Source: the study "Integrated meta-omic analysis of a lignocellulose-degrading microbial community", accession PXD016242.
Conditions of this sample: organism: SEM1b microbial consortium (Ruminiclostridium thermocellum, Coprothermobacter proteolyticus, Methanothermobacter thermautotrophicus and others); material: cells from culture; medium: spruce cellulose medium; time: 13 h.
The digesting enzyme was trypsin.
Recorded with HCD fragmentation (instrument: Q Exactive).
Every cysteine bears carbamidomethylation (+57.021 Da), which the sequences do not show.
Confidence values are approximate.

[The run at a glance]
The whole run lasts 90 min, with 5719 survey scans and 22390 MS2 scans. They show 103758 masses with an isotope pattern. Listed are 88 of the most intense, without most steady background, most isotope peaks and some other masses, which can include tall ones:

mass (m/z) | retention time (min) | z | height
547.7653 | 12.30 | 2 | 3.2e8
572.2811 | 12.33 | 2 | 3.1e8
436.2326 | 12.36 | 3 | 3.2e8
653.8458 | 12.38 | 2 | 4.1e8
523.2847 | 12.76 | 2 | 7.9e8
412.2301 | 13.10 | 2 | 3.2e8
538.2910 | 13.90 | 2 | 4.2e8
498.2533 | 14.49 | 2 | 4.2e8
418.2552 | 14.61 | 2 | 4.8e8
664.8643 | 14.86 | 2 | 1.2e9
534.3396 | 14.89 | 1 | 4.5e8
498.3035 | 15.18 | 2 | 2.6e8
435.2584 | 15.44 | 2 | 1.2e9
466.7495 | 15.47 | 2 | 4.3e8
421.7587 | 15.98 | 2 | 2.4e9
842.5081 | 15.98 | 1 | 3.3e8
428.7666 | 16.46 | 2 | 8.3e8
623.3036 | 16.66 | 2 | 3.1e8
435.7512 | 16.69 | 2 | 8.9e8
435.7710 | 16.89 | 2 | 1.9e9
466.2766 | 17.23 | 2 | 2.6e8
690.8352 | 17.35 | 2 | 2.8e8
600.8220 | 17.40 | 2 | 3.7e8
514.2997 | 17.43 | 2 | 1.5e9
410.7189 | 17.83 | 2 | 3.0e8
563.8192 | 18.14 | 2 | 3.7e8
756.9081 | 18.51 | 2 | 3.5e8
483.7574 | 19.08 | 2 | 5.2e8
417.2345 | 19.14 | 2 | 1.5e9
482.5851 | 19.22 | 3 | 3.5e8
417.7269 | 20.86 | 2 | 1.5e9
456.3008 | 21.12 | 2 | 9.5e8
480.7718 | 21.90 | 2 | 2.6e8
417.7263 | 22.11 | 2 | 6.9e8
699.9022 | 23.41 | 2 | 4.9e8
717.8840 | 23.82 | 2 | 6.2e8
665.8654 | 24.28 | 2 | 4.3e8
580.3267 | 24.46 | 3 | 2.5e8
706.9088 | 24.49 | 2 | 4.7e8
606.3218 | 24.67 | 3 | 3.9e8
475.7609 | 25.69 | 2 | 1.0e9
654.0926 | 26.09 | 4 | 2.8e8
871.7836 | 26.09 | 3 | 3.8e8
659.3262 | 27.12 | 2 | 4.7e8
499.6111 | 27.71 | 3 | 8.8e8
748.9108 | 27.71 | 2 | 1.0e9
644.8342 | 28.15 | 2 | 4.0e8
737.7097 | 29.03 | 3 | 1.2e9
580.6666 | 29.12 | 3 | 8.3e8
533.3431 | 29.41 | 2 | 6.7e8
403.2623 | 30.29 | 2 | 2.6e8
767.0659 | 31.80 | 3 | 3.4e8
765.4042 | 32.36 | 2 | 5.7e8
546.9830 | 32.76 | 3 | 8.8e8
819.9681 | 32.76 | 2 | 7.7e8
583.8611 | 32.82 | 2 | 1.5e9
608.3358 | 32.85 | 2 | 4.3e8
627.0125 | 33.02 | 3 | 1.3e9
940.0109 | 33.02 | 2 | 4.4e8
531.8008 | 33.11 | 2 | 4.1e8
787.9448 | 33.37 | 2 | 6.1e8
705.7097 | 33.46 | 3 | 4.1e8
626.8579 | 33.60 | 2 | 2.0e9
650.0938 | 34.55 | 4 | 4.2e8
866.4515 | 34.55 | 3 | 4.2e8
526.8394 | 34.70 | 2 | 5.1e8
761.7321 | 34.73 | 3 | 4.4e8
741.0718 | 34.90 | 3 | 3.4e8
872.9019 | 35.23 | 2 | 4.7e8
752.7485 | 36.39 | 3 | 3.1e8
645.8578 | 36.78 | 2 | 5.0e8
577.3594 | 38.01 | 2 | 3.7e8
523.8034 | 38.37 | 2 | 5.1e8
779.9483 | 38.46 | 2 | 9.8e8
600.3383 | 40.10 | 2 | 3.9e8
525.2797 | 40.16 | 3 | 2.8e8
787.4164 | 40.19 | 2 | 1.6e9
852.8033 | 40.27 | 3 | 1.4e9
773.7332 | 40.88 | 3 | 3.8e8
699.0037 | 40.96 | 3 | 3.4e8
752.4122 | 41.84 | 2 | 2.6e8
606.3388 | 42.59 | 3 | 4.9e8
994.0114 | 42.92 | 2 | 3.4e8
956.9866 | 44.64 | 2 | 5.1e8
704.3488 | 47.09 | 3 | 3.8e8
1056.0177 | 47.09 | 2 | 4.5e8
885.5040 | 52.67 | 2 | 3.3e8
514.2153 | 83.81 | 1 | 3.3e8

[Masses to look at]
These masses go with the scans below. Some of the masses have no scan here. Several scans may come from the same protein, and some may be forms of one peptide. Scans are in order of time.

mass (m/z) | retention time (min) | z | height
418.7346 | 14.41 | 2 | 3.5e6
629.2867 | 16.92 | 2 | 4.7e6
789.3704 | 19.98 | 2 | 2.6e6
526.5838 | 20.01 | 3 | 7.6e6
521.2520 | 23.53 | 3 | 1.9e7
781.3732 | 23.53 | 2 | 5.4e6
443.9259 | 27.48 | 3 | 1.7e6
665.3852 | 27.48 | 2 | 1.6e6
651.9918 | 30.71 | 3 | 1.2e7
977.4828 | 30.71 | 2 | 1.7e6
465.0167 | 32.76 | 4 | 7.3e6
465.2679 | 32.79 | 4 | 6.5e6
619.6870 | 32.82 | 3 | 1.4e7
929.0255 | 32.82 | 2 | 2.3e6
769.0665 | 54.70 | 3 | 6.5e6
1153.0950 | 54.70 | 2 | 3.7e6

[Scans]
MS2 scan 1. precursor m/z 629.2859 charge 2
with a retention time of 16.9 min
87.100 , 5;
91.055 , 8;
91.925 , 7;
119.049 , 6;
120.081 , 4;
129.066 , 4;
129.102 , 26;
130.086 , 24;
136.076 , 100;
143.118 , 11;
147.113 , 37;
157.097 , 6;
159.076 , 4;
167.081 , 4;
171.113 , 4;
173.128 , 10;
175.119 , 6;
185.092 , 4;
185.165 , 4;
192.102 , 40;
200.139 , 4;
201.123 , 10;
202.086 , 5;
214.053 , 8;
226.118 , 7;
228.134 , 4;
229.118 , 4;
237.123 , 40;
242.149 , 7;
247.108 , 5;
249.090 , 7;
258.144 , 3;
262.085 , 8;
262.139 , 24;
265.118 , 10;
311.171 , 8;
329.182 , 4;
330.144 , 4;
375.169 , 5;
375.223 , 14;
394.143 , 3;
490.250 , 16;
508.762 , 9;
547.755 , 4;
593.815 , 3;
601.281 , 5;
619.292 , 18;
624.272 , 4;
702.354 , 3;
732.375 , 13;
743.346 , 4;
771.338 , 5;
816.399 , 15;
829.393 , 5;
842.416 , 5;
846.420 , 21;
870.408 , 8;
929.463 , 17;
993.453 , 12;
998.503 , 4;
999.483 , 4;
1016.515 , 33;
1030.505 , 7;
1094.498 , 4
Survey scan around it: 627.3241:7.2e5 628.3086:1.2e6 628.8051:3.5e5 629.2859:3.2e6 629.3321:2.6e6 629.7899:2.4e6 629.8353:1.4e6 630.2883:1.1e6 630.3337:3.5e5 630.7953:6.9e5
Matches:
  YTM[Oxidation]NLEDLDK: 0.99
Assigned peaks: y1+ = 147.113, y2+ = 262.139, y3+ = 375.223, y4+ = 490.250, y5+ = 619.292, y6+ = 732.375, y7+ = 846.420, y8+ = 993.453, y9+ = 1094.498, y9++ = 547.755, b2+ = 265.118, y1-H2O+ = 129.102, y1-NH3+ = 130.086, y5-H2O+ = 601.281, y7-NH3+ = 829.393, y9-CH4SO+ = 1030.505, b2-H2O+ = 247.108, b3-H2O+ = 394.143, a2+ = 237.123, int NL-CO = 200.139, int DL-CO = 201.123, int NL = 228.134, int DL = 229.118, int TM[Oxidation] = 249.090, int M[Oxidation]N = 262.085, int M[Oxidation]NL = 375.169, Imm-Y = 136.076

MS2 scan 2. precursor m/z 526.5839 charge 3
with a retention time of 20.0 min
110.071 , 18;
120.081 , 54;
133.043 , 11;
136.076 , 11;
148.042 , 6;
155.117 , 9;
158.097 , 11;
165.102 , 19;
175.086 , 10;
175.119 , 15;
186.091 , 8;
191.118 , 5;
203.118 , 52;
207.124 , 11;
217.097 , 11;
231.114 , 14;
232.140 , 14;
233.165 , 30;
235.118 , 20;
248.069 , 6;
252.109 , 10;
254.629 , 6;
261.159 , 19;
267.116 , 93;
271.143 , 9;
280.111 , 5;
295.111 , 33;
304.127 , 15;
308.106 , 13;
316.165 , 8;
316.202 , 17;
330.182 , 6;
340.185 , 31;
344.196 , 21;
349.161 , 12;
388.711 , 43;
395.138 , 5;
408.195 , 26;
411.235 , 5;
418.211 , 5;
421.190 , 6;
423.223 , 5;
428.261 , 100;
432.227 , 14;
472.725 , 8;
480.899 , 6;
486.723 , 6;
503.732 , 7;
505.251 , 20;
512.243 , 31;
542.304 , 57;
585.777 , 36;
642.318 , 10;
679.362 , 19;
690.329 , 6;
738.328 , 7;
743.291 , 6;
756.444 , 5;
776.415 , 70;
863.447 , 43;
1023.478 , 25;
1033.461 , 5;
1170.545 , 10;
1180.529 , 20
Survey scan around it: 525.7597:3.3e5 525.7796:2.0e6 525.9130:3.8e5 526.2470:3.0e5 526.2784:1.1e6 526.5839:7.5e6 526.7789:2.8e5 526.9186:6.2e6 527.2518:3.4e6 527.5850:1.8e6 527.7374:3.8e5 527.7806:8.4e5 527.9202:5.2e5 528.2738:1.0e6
Matches:
  M[Oxidation]FIFCSPHNPVGR: 0.99
Assigned peaks: y1+ = 175.119, y2+ = 232.140, y4+ = 428.261, y5+ = 542.304, y6+ = 679.362, y6++ = 340.185, y7+ = 776.415, y7++ = 388.711, y8+ = 863.447, y8++ = 432.227, y9+ = 1023.478, y9++ = 512.243, y10+ = 1170.545, y10++ = 585.777, y11++ = 642.318, b2+ = 295.111, b3+ = 408.195, y4-NH3+ = 411.235, y8-H2O++ = 423.223, y9-NH3++ = 503.732, b2-CH4SO+ = 231.114, b3-CH4SO+ = 344.196, b6-CH4SO+ = 738.328, a2+ = 267.116, parent-CH4SO+++ = 505.251, int PH-CO = 207.124, int FI-CO = 233.165, int PH = 235.118, int CS = 248.069, int HN = 252.109, int FI = 261.159, int FC-CO = 280.111, int FC = 308.106, int PHN = 349.161, int FCS = 395.138, int IFC = 421.190, Imm-H = 110.071, Imm-F = 120.081, Imm-C(cam) = 133.043

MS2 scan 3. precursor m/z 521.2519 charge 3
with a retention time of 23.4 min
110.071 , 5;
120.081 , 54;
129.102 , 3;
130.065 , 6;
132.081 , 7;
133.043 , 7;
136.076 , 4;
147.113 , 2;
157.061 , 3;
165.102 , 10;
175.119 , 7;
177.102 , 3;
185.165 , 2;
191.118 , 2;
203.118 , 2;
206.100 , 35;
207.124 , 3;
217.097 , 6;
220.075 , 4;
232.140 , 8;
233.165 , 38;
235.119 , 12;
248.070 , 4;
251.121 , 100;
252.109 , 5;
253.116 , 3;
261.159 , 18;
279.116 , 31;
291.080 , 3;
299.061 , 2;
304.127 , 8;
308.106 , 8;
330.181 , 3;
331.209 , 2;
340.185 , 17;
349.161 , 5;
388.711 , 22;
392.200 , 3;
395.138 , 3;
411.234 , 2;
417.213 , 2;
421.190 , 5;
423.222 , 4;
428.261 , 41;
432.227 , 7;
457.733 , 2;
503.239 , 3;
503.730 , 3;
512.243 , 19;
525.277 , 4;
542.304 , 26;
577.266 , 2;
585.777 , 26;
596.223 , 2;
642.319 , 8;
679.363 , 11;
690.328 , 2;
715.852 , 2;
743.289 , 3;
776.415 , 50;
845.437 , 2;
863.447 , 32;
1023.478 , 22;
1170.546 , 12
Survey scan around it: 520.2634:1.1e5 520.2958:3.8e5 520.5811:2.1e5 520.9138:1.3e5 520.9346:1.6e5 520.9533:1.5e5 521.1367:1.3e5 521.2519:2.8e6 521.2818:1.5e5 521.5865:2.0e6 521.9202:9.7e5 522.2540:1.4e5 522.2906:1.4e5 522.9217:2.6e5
Against scan 2, the neutral mass is about 16.00 Da lighter. The peaks in common include that scan's y7++, y8+, y8++, y9+, y9++, y10+, y10++ and y11++. Moved by the same mass: scan 2's b2+ to 279.116, b3+ to 392.200.
Matches:
  MFIFCSPHNPVGR: 0.99
Assigned peaks: y1+ = 175.119, y2+ = 232.140, y3+ = 331.209, y4+ = 428.261, y5+ = 542.304, y6+ = 679.363, y6++ = 340.185, y7+ = 776.415, y7++ = 388.711, y8+ = 863.447, y8++ = 432.227, y9+ = 1023.478, y9++ = 512.243, y10+ = 1170.546, y10++ = 585.777, y11++ = 642.319, y12++ = 715.852, b2+ = 279.116, b3+ = 392.200, y4-NH3+ = 411.234, y5-NH3+ = 525.277, y8-H2O+ = 845.437, y8-H2O++ = 423.222, y9-H2O++ = 503.239, y9-NH3++ = 503.730, y10-NH3++ = 577.266, a2+ = 251.121, int PH-CO = 207.124, int CS-CO = 220.075, int FI-CO = 233.165, int PH = 235.119, int CS = 248.070, int HN = 252.109, int FI = 261.159, int FC = 308.106, int PHN = 349.161, int FCS = 395.138, int IFC = 421.190, Imm-H = 110.071, Imm-F = 120.081, Imm-C(cam) = 133.043

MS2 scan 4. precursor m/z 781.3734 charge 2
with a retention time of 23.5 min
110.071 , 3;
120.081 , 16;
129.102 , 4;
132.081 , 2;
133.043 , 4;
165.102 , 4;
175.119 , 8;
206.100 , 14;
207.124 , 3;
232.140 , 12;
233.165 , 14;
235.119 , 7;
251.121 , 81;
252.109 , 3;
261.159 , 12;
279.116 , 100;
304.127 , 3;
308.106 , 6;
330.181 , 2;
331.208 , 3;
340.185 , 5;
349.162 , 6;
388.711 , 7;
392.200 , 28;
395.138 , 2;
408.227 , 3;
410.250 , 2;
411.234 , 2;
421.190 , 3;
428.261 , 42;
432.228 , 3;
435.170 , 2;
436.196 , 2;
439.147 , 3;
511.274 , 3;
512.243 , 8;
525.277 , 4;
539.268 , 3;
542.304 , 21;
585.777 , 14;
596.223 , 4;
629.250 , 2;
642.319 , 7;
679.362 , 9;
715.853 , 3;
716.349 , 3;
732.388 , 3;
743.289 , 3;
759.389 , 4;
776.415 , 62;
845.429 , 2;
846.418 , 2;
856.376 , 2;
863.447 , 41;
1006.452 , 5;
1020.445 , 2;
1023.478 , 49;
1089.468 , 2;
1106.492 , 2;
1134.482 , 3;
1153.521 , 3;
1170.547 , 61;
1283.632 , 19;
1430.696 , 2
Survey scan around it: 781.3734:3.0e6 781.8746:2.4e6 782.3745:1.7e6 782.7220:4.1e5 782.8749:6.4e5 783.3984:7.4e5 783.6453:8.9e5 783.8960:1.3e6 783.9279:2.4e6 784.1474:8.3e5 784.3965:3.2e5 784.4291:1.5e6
The same neutral mass as scan 3, at another charge and at about the same time. Shared peaks include that scan's y8+, y8++, y9+, y9++, y10+, y10++, y11++ and y12++.
Matches:
  MFIFCSPHNPVGR: 0.99
Assigned peaks: y1+ = 175.119, y2+ = 232.140, y3+ = 331.208, y4+ = 428.261, y5+ = 542.304, y6+ = 679.362, y6++ = 340.185, y7+ = 776.415, y7++ = 388.711, y8+ = 863.447, y8++ = 432.228, y9+ = 1023.478, y9++ = 512.243, y10+ = 1170.547, y10++ = 585.777, y11+ = 1283.632, y11++ = 642.319, y12+ = 1430.696, y12++ = 715.853, b2+ = 279.116, b3+ = 392.200, b4+ = 539.268, b8+ = 1020.445, b9+ = 1134.482, y4-H2O+ = 410.250, y4-NH3+ = 411.234, y5-NH3+ = 525.277, y7-NH3+ = 759.389, y8-H2O+ = 845.429, y8-NH3+ = 846.418, y9-NH3+ = 1006.452, y10-NH3+ = 1153.521, a2+ = 251.121, a4+ = 511.274, a9+ = 1106.492, int PH-CO = 207.124, int FI-CO = 233.165, int PH = 235.119, int HN = 252.109, int FI = 261.159, int FC = 308.106, int PHN = 349.162, int FCS = 395.138, int FIF = 408.227, int IFC = 421.190, int SPHN = 436.196, Imm-H = 110.071, Imm-F = 120.081, Imm-C(cam) = 133.043, y12++ M+1 = 716.349

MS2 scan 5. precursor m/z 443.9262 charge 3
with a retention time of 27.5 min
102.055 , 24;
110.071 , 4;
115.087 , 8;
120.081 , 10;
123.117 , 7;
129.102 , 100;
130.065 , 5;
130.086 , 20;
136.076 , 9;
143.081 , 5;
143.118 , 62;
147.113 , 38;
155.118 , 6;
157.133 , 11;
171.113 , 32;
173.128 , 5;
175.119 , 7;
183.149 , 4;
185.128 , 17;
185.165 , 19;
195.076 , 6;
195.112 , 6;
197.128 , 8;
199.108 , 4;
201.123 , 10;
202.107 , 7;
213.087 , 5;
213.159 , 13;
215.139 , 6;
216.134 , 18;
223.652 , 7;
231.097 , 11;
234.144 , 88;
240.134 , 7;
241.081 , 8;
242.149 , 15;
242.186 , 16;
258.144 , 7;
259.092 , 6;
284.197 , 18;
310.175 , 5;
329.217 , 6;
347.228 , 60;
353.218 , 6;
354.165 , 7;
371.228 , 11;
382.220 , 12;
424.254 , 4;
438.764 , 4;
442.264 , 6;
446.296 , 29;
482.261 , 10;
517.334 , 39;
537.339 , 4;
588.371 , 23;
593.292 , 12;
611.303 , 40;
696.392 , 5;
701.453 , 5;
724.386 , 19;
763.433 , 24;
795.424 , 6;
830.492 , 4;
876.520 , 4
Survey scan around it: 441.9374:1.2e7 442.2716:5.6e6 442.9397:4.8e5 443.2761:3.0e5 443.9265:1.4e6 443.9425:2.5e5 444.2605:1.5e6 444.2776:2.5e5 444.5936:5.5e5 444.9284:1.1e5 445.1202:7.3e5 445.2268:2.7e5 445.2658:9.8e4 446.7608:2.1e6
Matches:
  EELKELAAVLSK: 0.99
Assigned peaks: y1+ = 147.113, y2+ = 234.144, y3+ = 347.228, y4+ = 446.296, y4++ = 223.652, y5+ = 517.334, y6+ = 588.371, y7+ = 701.453, y8+ = 830.492, b2+ = 259.092, y1-H2O+ = 129.102, y1-NH3+ = 130.086, y2-H2O+ = 216.134, y3-H2O+ = 329.217, y4-NH3++ = 215.139, b2-H2O+ = 241.081, b3-H2O+ = 354.165, b4-H2O+ = 482.261, b5-H2O+ = 611.303, b6-H2O+ = 724.386, b7-H2O+ = 795.424, a1+ = 102.055, a2+ = 231.097, int AA-CO = 115.087, int AA = 143.081, int AV-CO = 143.118, int LA-CO = 157.133, int AV = 171.113, int LS-CO = 173.128, int LA = 185.128, int VL-CO = 185.165, int LS = 201.123, int VL = 213.159, int KE-H2O = 240.134, int AAV = 242.149, int LK = 242.186, int KE = 258.144, int AVL = 284.197, int ELK-H2O = 353.218, int ELK = 371.228, int KELA = 442.264

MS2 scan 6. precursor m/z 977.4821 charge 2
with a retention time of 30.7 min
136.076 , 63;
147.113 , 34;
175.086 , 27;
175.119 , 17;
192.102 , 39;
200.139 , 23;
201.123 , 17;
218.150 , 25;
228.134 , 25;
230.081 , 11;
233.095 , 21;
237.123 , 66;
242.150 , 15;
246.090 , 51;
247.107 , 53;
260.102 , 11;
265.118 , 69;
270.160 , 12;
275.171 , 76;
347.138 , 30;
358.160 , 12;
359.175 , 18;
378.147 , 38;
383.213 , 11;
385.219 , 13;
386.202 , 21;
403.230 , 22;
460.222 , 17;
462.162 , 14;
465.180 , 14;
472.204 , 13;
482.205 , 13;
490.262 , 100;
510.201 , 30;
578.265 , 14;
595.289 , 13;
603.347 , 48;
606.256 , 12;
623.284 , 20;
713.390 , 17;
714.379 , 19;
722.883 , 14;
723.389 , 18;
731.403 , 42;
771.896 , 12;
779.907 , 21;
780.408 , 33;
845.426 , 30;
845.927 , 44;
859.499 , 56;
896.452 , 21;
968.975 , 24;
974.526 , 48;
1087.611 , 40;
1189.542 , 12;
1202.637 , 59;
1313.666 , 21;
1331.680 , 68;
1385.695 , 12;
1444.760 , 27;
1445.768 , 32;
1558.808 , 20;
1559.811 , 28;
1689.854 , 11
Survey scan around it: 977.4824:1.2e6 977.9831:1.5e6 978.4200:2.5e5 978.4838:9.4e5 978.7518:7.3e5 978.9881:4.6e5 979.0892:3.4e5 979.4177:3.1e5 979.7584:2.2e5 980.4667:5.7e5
Compared with scan 1, the neutral mass is about 696.39 Da heavier. Recurring here: scan 1's b2+ and y1+. Shifted by that mass: that scan's y8+ to 1689.854 (y15+ here).
Matches:
  YTMNLEDLDKQLSQGAK: 0.99
Assigned peaks: y1+ = 147.113, y2+ = 218.150, y3+ = 275.171, y4+ = 403.230, y5+ = 490.262, y6+ = 603.347, y7+ = 731.403, y8+ = 859.499, y9+ = 974.526, y10+ = 1087.611, y11+ = 1202.637, y12+ = 1331.680, y13+ = 1444.760, y13++ = 722.883, y14+ = 1558.808, y14++ = 779.907, y15+ = 1689.854, y15++ = 845.426, b2+ = 265.118, b4+ = 510.201, b5+ = 623.284, y2-H2O+ = 200.139, y2-NH3+ = 201.123, y4-H2O+ = 385.219, y4-NH3+ = 386.202, y7-H2O+ = 713.390, y7-NH3+ = 714.379, y12-H2O+ = 1313.666, b2-H2O+ = 247.107, b3-H2O+ = 378.147, b5-NH3+ = 606.256, a2+ = 237.123, a4+ = 482.205, a5+ = 595.289, parent-NH3++ = 968.975, int NL = 228.134, int TM = 233.095, int QL = 242.150, int MN = 246.090, int TMN = 347.138, int LED = 358.160, int MNL = 359.175, int TMNL = 460.222, int NLED = 472.204, Imm-Y = 136.076, y13++ M+1 = 723.389, y14++ M+1 = 780.408, y15++ M+1 = 845.927, y13+ M+1 = 1445.768, y14+ M+1 = 1559.811

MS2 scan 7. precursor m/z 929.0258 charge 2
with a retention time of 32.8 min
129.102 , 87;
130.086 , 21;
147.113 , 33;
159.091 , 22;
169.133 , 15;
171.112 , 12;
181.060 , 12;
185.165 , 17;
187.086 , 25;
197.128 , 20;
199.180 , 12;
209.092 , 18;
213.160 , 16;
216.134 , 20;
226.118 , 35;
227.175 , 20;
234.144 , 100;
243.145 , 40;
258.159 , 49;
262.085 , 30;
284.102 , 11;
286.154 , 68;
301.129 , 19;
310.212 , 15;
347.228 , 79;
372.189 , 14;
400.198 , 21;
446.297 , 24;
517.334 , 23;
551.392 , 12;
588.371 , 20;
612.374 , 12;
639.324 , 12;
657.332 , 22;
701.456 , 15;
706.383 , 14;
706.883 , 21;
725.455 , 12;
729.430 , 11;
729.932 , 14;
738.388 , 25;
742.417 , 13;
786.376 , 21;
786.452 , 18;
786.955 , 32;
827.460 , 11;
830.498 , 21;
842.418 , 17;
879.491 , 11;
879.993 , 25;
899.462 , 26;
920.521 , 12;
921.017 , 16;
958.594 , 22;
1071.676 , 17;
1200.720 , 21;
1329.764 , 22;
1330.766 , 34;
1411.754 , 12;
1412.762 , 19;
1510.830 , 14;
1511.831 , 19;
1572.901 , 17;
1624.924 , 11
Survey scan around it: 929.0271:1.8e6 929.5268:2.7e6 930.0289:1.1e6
Compared with scan 5, the neutral mass is about 527.28 Da heavier. Recurring here: that scan's y1+, y2+, y3+, y4+, y5+, y6+, y7+ and y8+. Shifted by that mass: that scan's b2+ to 786.376 (b6+ here).
Matches:
  VWNKEELKELAAVLSK: 0.99
Assigned peaks: y1+ = 147.113, y2+ = 234.144, y3+ = 347.228, y4+ = 446.297, y5+ = 517.334, y6+ = 588.371, y7+ = 701.456, y8+ = 830.498, y9+ = 958.594, y10+ = 1071.676, y11+ = 1200.720, y12+ = 1329.764, y13++ = 729.430, y14++ = 786.452, y15++ = 879.491, b2+ = 286.154, b3+ = 400.198, b5+ = 657.332, b6+ = 786.376, b7+ = 899.462, b12+ = 1411.754, b12++ = 706.383, b13+ = 1510.830, y1-H2O+ = 129.102, y1-NH3+ = 130.086, y2-H2O+ = 216.134, b5-H2O+ = 639.324, a2+ = 258.159, parent-NH3++ = 920.521, int AV = 171.112, int VL-CO = 185.165, int VL = 213.160, int NK = 243.145, int WN = 301.129, int NKE = 372.189, Imm-W = 159.091, b12++ M+1 = 706.883, y13++ M+1 = 729.932, y14++ M+1 = 786.955, parent-NH3++ M+1 = 921.017, y12+ M+1 = 1330.766, b12+ M+1 = 1412.762, b13+ M+1 = 1511.831

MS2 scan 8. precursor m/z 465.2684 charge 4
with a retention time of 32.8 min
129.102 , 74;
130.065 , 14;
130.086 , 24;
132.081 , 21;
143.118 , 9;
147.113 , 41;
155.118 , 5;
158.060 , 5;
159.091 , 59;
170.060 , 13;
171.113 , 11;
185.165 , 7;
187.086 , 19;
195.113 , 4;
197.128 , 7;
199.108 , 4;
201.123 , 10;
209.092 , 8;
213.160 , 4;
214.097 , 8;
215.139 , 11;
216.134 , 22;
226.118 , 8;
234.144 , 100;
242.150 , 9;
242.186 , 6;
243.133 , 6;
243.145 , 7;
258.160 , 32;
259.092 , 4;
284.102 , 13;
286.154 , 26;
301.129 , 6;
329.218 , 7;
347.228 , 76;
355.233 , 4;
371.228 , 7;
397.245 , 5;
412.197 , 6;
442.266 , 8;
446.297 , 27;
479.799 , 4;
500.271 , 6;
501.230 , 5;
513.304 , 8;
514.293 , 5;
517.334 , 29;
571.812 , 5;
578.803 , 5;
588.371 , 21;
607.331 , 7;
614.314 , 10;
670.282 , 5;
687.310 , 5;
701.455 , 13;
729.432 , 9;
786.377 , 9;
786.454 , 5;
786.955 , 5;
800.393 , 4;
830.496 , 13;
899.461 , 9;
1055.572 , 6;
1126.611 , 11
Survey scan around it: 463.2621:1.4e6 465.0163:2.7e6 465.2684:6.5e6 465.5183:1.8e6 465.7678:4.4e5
Matches:
  VWNKEELKELAAVLSK at M+1: 0.99
Assigned peaks: y1+ = 147.113, y2+ = 234.144, y3+ = 347.228, y4+ = 446.297, y5+ = 517.334, y6+ = 588.371, y7+ = 701.455, y8+ = 830.496, y9++ = 479.799, y13++ = 729.432, y14++ = 786.454, b2+ = 286.154, b6+ = 786.377, b7+ = 899.461, b9++ = 578.803, y1-H2O+ = 129.102, y1-NH3+ = 130.086, y2-H2O+ = 216.134, y3-H2O+ = 329.218, y4-NH3++ = 215.139, a2+ = 258.160, int AV-CO = 143.118, int AV = 171.113, int VL-CO = 185.165, int LS = 201.123, int VL = 213.160, int AAV = 242.150, int LK = 242.186, int EL = 243.133, int NK = 243.145, int EE = 259.092, int WN = 301.129, int LAAV = 355.233, int ELK = 371.228, int KELA = 442.266, int KEEL = 500.271, int NKEE = 501.230, Imm-W = 159.091, y14++ M+1 = 786.955

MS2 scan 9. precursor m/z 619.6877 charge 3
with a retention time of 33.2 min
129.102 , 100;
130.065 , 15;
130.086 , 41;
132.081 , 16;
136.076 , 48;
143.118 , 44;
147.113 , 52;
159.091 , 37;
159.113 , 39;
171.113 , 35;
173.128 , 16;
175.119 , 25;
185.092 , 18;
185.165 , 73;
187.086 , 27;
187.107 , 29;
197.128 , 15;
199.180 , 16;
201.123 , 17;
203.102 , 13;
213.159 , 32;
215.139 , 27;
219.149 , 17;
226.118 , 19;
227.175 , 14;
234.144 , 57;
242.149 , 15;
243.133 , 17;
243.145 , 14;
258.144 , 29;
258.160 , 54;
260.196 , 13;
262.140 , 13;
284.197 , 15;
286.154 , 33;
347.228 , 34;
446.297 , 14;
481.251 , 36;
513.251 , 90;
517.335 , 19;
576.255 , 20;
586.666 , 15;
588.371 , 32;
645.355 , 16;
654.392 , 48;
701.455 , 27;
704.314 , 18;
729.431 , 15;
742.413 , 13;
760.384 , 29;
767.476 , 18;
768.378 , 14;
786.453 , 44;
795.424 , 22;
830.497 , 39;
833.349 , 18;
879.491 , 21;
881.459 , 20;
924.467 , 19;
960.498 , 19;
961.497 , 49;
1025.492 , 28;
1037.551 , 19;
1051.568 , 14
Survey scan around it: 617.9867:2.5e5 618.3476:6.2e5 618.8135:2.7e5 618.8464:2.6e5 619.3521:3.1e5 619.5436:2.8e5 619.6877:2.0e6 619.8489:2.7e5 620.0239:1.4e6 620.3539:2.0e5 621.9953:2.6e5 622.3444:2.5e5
The same neutral mass as scan 7, at another charge and at about the same time. The peaks in common include scan 7's y4+, y5+, y6+, y7+, y8+, y13++, y14++ and y15++.
Matches:
  VWNKEELKELAAVLSK: 0.99
Assigned peaks: y1+ = 147.113, y2+ = 234.144, y3+ = 347.228, y4+ = 446.297, y5+ = 517.335, y6+ = 588.371, y7+ = 701.455, y8+ = 830.497, y13++ = 729.431, y14++ = 786.453, y15++ = 879.491, y15+++ = 586.666, b2+ = 286.154, y1-H2O+ = 129.102, y1-NH3+ = 130.086, y4-NH3++ = 215.139, a2+ = 258.160, int AAV = 242.149, int AVL = 284.197, Imm-W = 159.091

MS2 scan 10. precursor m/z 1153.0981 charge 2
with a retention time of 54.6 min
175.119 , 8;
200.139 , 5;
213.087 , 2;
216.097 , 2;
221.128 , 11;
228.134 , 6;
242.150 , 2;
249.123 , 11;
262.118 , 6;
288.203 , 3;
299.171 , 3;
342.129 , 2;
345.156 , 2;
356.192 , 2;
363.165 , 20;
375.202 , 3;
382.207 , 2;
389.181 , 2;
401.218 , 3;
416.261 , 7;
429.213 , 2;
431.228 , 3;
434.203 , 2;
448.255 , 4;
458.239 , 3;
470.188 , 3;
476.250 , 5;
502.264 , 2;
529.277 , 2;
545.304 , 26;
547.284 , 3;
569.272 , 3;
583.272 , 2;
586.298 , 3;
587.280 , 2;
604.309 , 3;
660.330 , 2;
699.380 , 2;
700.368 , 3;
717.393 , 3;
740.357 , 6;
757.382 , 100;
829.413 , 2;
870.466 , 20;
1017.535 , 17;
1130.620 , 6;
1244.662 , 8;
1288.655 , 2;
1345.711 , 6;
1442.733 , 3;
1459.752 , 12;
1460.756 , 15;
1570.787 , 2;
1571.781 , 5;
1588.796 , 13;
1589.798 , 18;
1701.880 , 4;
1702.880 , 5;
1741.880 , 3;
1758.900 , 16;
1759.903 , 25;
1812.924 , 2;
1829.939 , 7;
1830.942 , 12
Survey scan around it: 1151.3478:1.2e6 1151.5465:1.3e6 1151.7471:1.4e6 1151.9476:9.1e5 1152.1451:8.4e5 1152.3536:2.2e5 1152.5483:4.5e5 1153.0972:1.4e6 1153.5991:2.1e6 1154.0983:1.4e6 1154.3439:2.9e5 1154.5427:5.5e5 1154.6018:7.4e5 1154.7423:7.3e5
Matches:
  TFNLAGLENTNLFIPDEQLR: 0.99
Assigned peaks: y1+ = 175.119, y2+ = 288.203, y3+ = 416.261, y4+ = 545.304, y5+ = 660.330, y6+ = 757.382, y7+ = 870.466, y8+ = 1017.535, y9+ = 1130.620, y10+ = 1244.662, y11+ = 1345.711, y12+ = 1459.752, y13+ = 1588.796, y14+ = 1701.880, y15+ = 1758.900, y16+ = 1829.939, b2+ = 249.123, b3+ = 363.165, b4+ = 476.250, b5+ = 547.284, b6+ = 604.309, b7+ = 717.393, b12+ = 1288.655, y6-NH3+ = 740.357, y12-NH3+ = 1442.733, y13-H2O+ = 1570.787, y13-NH3+ = 1571.781, y15-NH3+ = 1741.880, y16-NH3+ = 1812.924, b3-H2O+ = 345.156, b4-H2O+ = 458.239, b5-H2O+ = 529.277, b6-H2O+ = 586.298, b6-NH3+ = 587.280, b7-H2O+ = 699.380, b7-NH3+ = 700.368, b8-NH3+ = 829.413, a2+ = 221.128, a4+ = 448.255, int NL-CO = 200.139, int PD = 213.087, int NT = 216.097, int NL = 228.134, int QL = 242.150, int FN = 262.118, int NLA = 299.171, int PDE = 342.129, int NLAG = 356.192, int FNL = 375.202, int PDEQ = 470.188, int PDEQL = 583.272, y12+ M+1 = 1460.756, y13+ M+1 = 1589.798, y14+ M+1 = 1702.880, y15+ M+1 = 1759.903, y16+ M+1 = 1830.942

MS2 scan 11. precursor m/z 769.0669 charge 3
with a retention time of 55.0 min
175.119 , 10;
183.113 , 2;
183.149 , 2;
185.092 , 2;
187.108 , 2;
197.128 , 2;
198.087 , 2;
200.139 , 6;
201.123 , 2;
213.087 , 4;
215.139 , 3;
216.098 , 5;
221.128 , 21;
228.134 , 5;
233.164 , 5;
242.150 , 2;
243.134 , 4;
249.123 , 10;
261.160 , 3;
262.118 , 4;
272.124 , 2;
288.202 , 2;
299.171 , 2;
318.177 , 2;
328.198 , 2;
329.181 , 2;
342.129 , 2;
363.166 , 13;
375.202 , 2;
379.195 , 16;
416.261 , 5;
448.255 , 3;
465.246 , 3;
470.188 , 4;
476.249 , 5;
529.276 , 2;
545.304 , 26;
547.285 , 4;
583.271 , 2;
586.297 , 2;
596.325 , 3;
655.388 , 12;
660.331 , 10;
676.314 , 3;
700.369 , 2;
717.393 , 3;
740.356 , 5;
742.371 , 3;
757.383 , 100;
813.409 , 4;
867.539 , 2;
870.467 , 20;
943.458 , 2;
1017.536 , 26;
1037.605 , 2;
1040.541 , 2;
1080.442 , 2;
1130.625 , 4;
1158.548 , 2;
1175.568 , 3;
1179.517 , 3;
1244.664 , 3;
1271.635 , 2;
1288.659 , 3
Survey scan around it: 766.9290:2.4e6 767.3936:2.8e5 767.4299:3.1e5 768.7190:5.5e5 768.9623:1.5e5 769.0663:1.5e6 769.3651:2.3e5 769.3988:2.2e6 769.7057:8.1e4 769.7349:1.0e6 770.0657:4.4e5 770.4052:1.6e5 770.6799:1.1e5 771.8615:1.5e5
Same neutral mass as scan 10, in a different charge state and at about the same time. The peaks in common include that scan's y3+, y4+, y5+, y6+, y7+, y8+, y9+ and y10+.
Matches:
  TFNLAGLENTNLFIPDEQLR: 0.99
Assigned peaks: y1+ = 175.119, y2+ = 288.202, y3+ = 416.261, y4+ = 545.304, y5+ = 660.331, y6+ = 757.383, y6++ = 379.195, y7+ = 870.467, y8+ = 1017.536, y9+ = 1130.625, y10+ = 1244.664, b2+ = 249.123, b3+ = 363.166, b4+ = 476.249, b5+ = 547.285, b7+ = 717.393, b11+ = 1175.568, b12+ = 1288.659, y6-NH3+ = 740.356, b5-H2O+ = 529.276, b6-H2O+ = 586.297, b7-NH3+ = 700.369, b9-NH3+ = 943.458, b11-NH3+ = 1158.548, b12-NH3+ = 1271.635, a2+ = 221.128, a4+ = 448.255, int PD-CO = 185.092, int NT-H2O = 198.087, int NL-CO = 200.139, int PD = 213.087, int LE-CO = 215.139, int NT = 216.098, int NL = 228.134, int LF-CO = 233.164, int QL = 242.150, int LE = 243.134, int LF = 261.160, int FN = 262.118, int NLA = 299.171, int TNL = 329.181, int PDE = 342.129, int FNL = 375.202, int PDEQ = 470.188, int PDEQL = 583.271

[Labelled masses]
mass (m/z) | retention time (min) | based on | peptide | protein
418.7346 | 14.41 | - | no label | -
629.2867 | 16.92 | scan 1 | YTM[Oxidation]NLEDLDK | cysteine-S-conjugate beta-lyase (B5Y668)
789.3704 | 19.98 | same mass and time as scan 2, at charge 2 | M[Oxidation]FIFCSPHNPVGR | cysteine-S-conjugate beta-lyase (B5Y668)
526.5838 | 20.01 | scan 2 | M[Oxidation]FIFCSPHNPVGR | cysteine-S-conjugate beta-lyase (B5Y668)
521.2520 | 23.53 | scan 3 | MFIFCSPHNPVGR | cysteine-S-conjugate beta-lyase (B5Y668)
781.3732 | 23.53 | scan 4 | MFIFCSPHNPVGR | cysteine-S-conjugate beta-lyase (B5Y668)
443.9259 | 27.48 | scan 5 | EELKELAAVLSK | cysteine-S-conjugate beta-lyase (B5Y668)
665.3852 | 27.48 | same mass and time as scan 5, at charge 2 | EELKELAAVLSK | cysteine-S-conjugate beta-lyase (B5Y668)
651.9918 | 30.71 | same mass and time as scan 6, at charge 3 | YTMNLEDLDKQLSQGAK | cysteine-S-conjugate beta-lyase (B5Y668)
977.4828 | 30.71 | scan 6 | YTMNLEDLDKQLSQGAK | cysteine-S-conjugate beta-lyase (B5Y668)
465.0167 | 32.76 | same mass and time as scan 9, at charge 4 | VWNKEELKELAAVLSK | cysteine-S-conjugate beta-lyase (B5Y668)
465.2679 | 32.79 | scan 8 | VWNKEELKELAAVLSK at M+1 | cysteine-S-conjugate beta-lyase (B5Y668)
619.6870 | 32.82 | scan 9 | VWNKEELKELAAVLSK | cysteine-S-conjugate beta-lyase (B5Y668)
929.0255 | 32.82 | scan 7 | VWNKEELKELAAVLSK | cysteine-S-conjugate beta-lyase (B5Y668)
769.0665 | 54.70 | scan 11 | TFNLAGLENTNLFIPDEQLR | cysteine-S-conjugate beta-lyase (B5Y668)
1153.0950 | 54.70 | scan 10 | TFNLAGLENTNLFIPDEQLR | cysteine-S-conjugate beta-lyase (B5Y668)

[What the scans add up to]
- Scans 1, 2, 3, 4, 5, 6, 7, 8, 9, 10 and 11: 6 peptides of cysteine-S-conjugate beta-lyase (COPRO5265_1490, B5Y668, Coprothermobacter proteolyticus). These scans cover residues 149-194 and 239-258 of its 391 residues.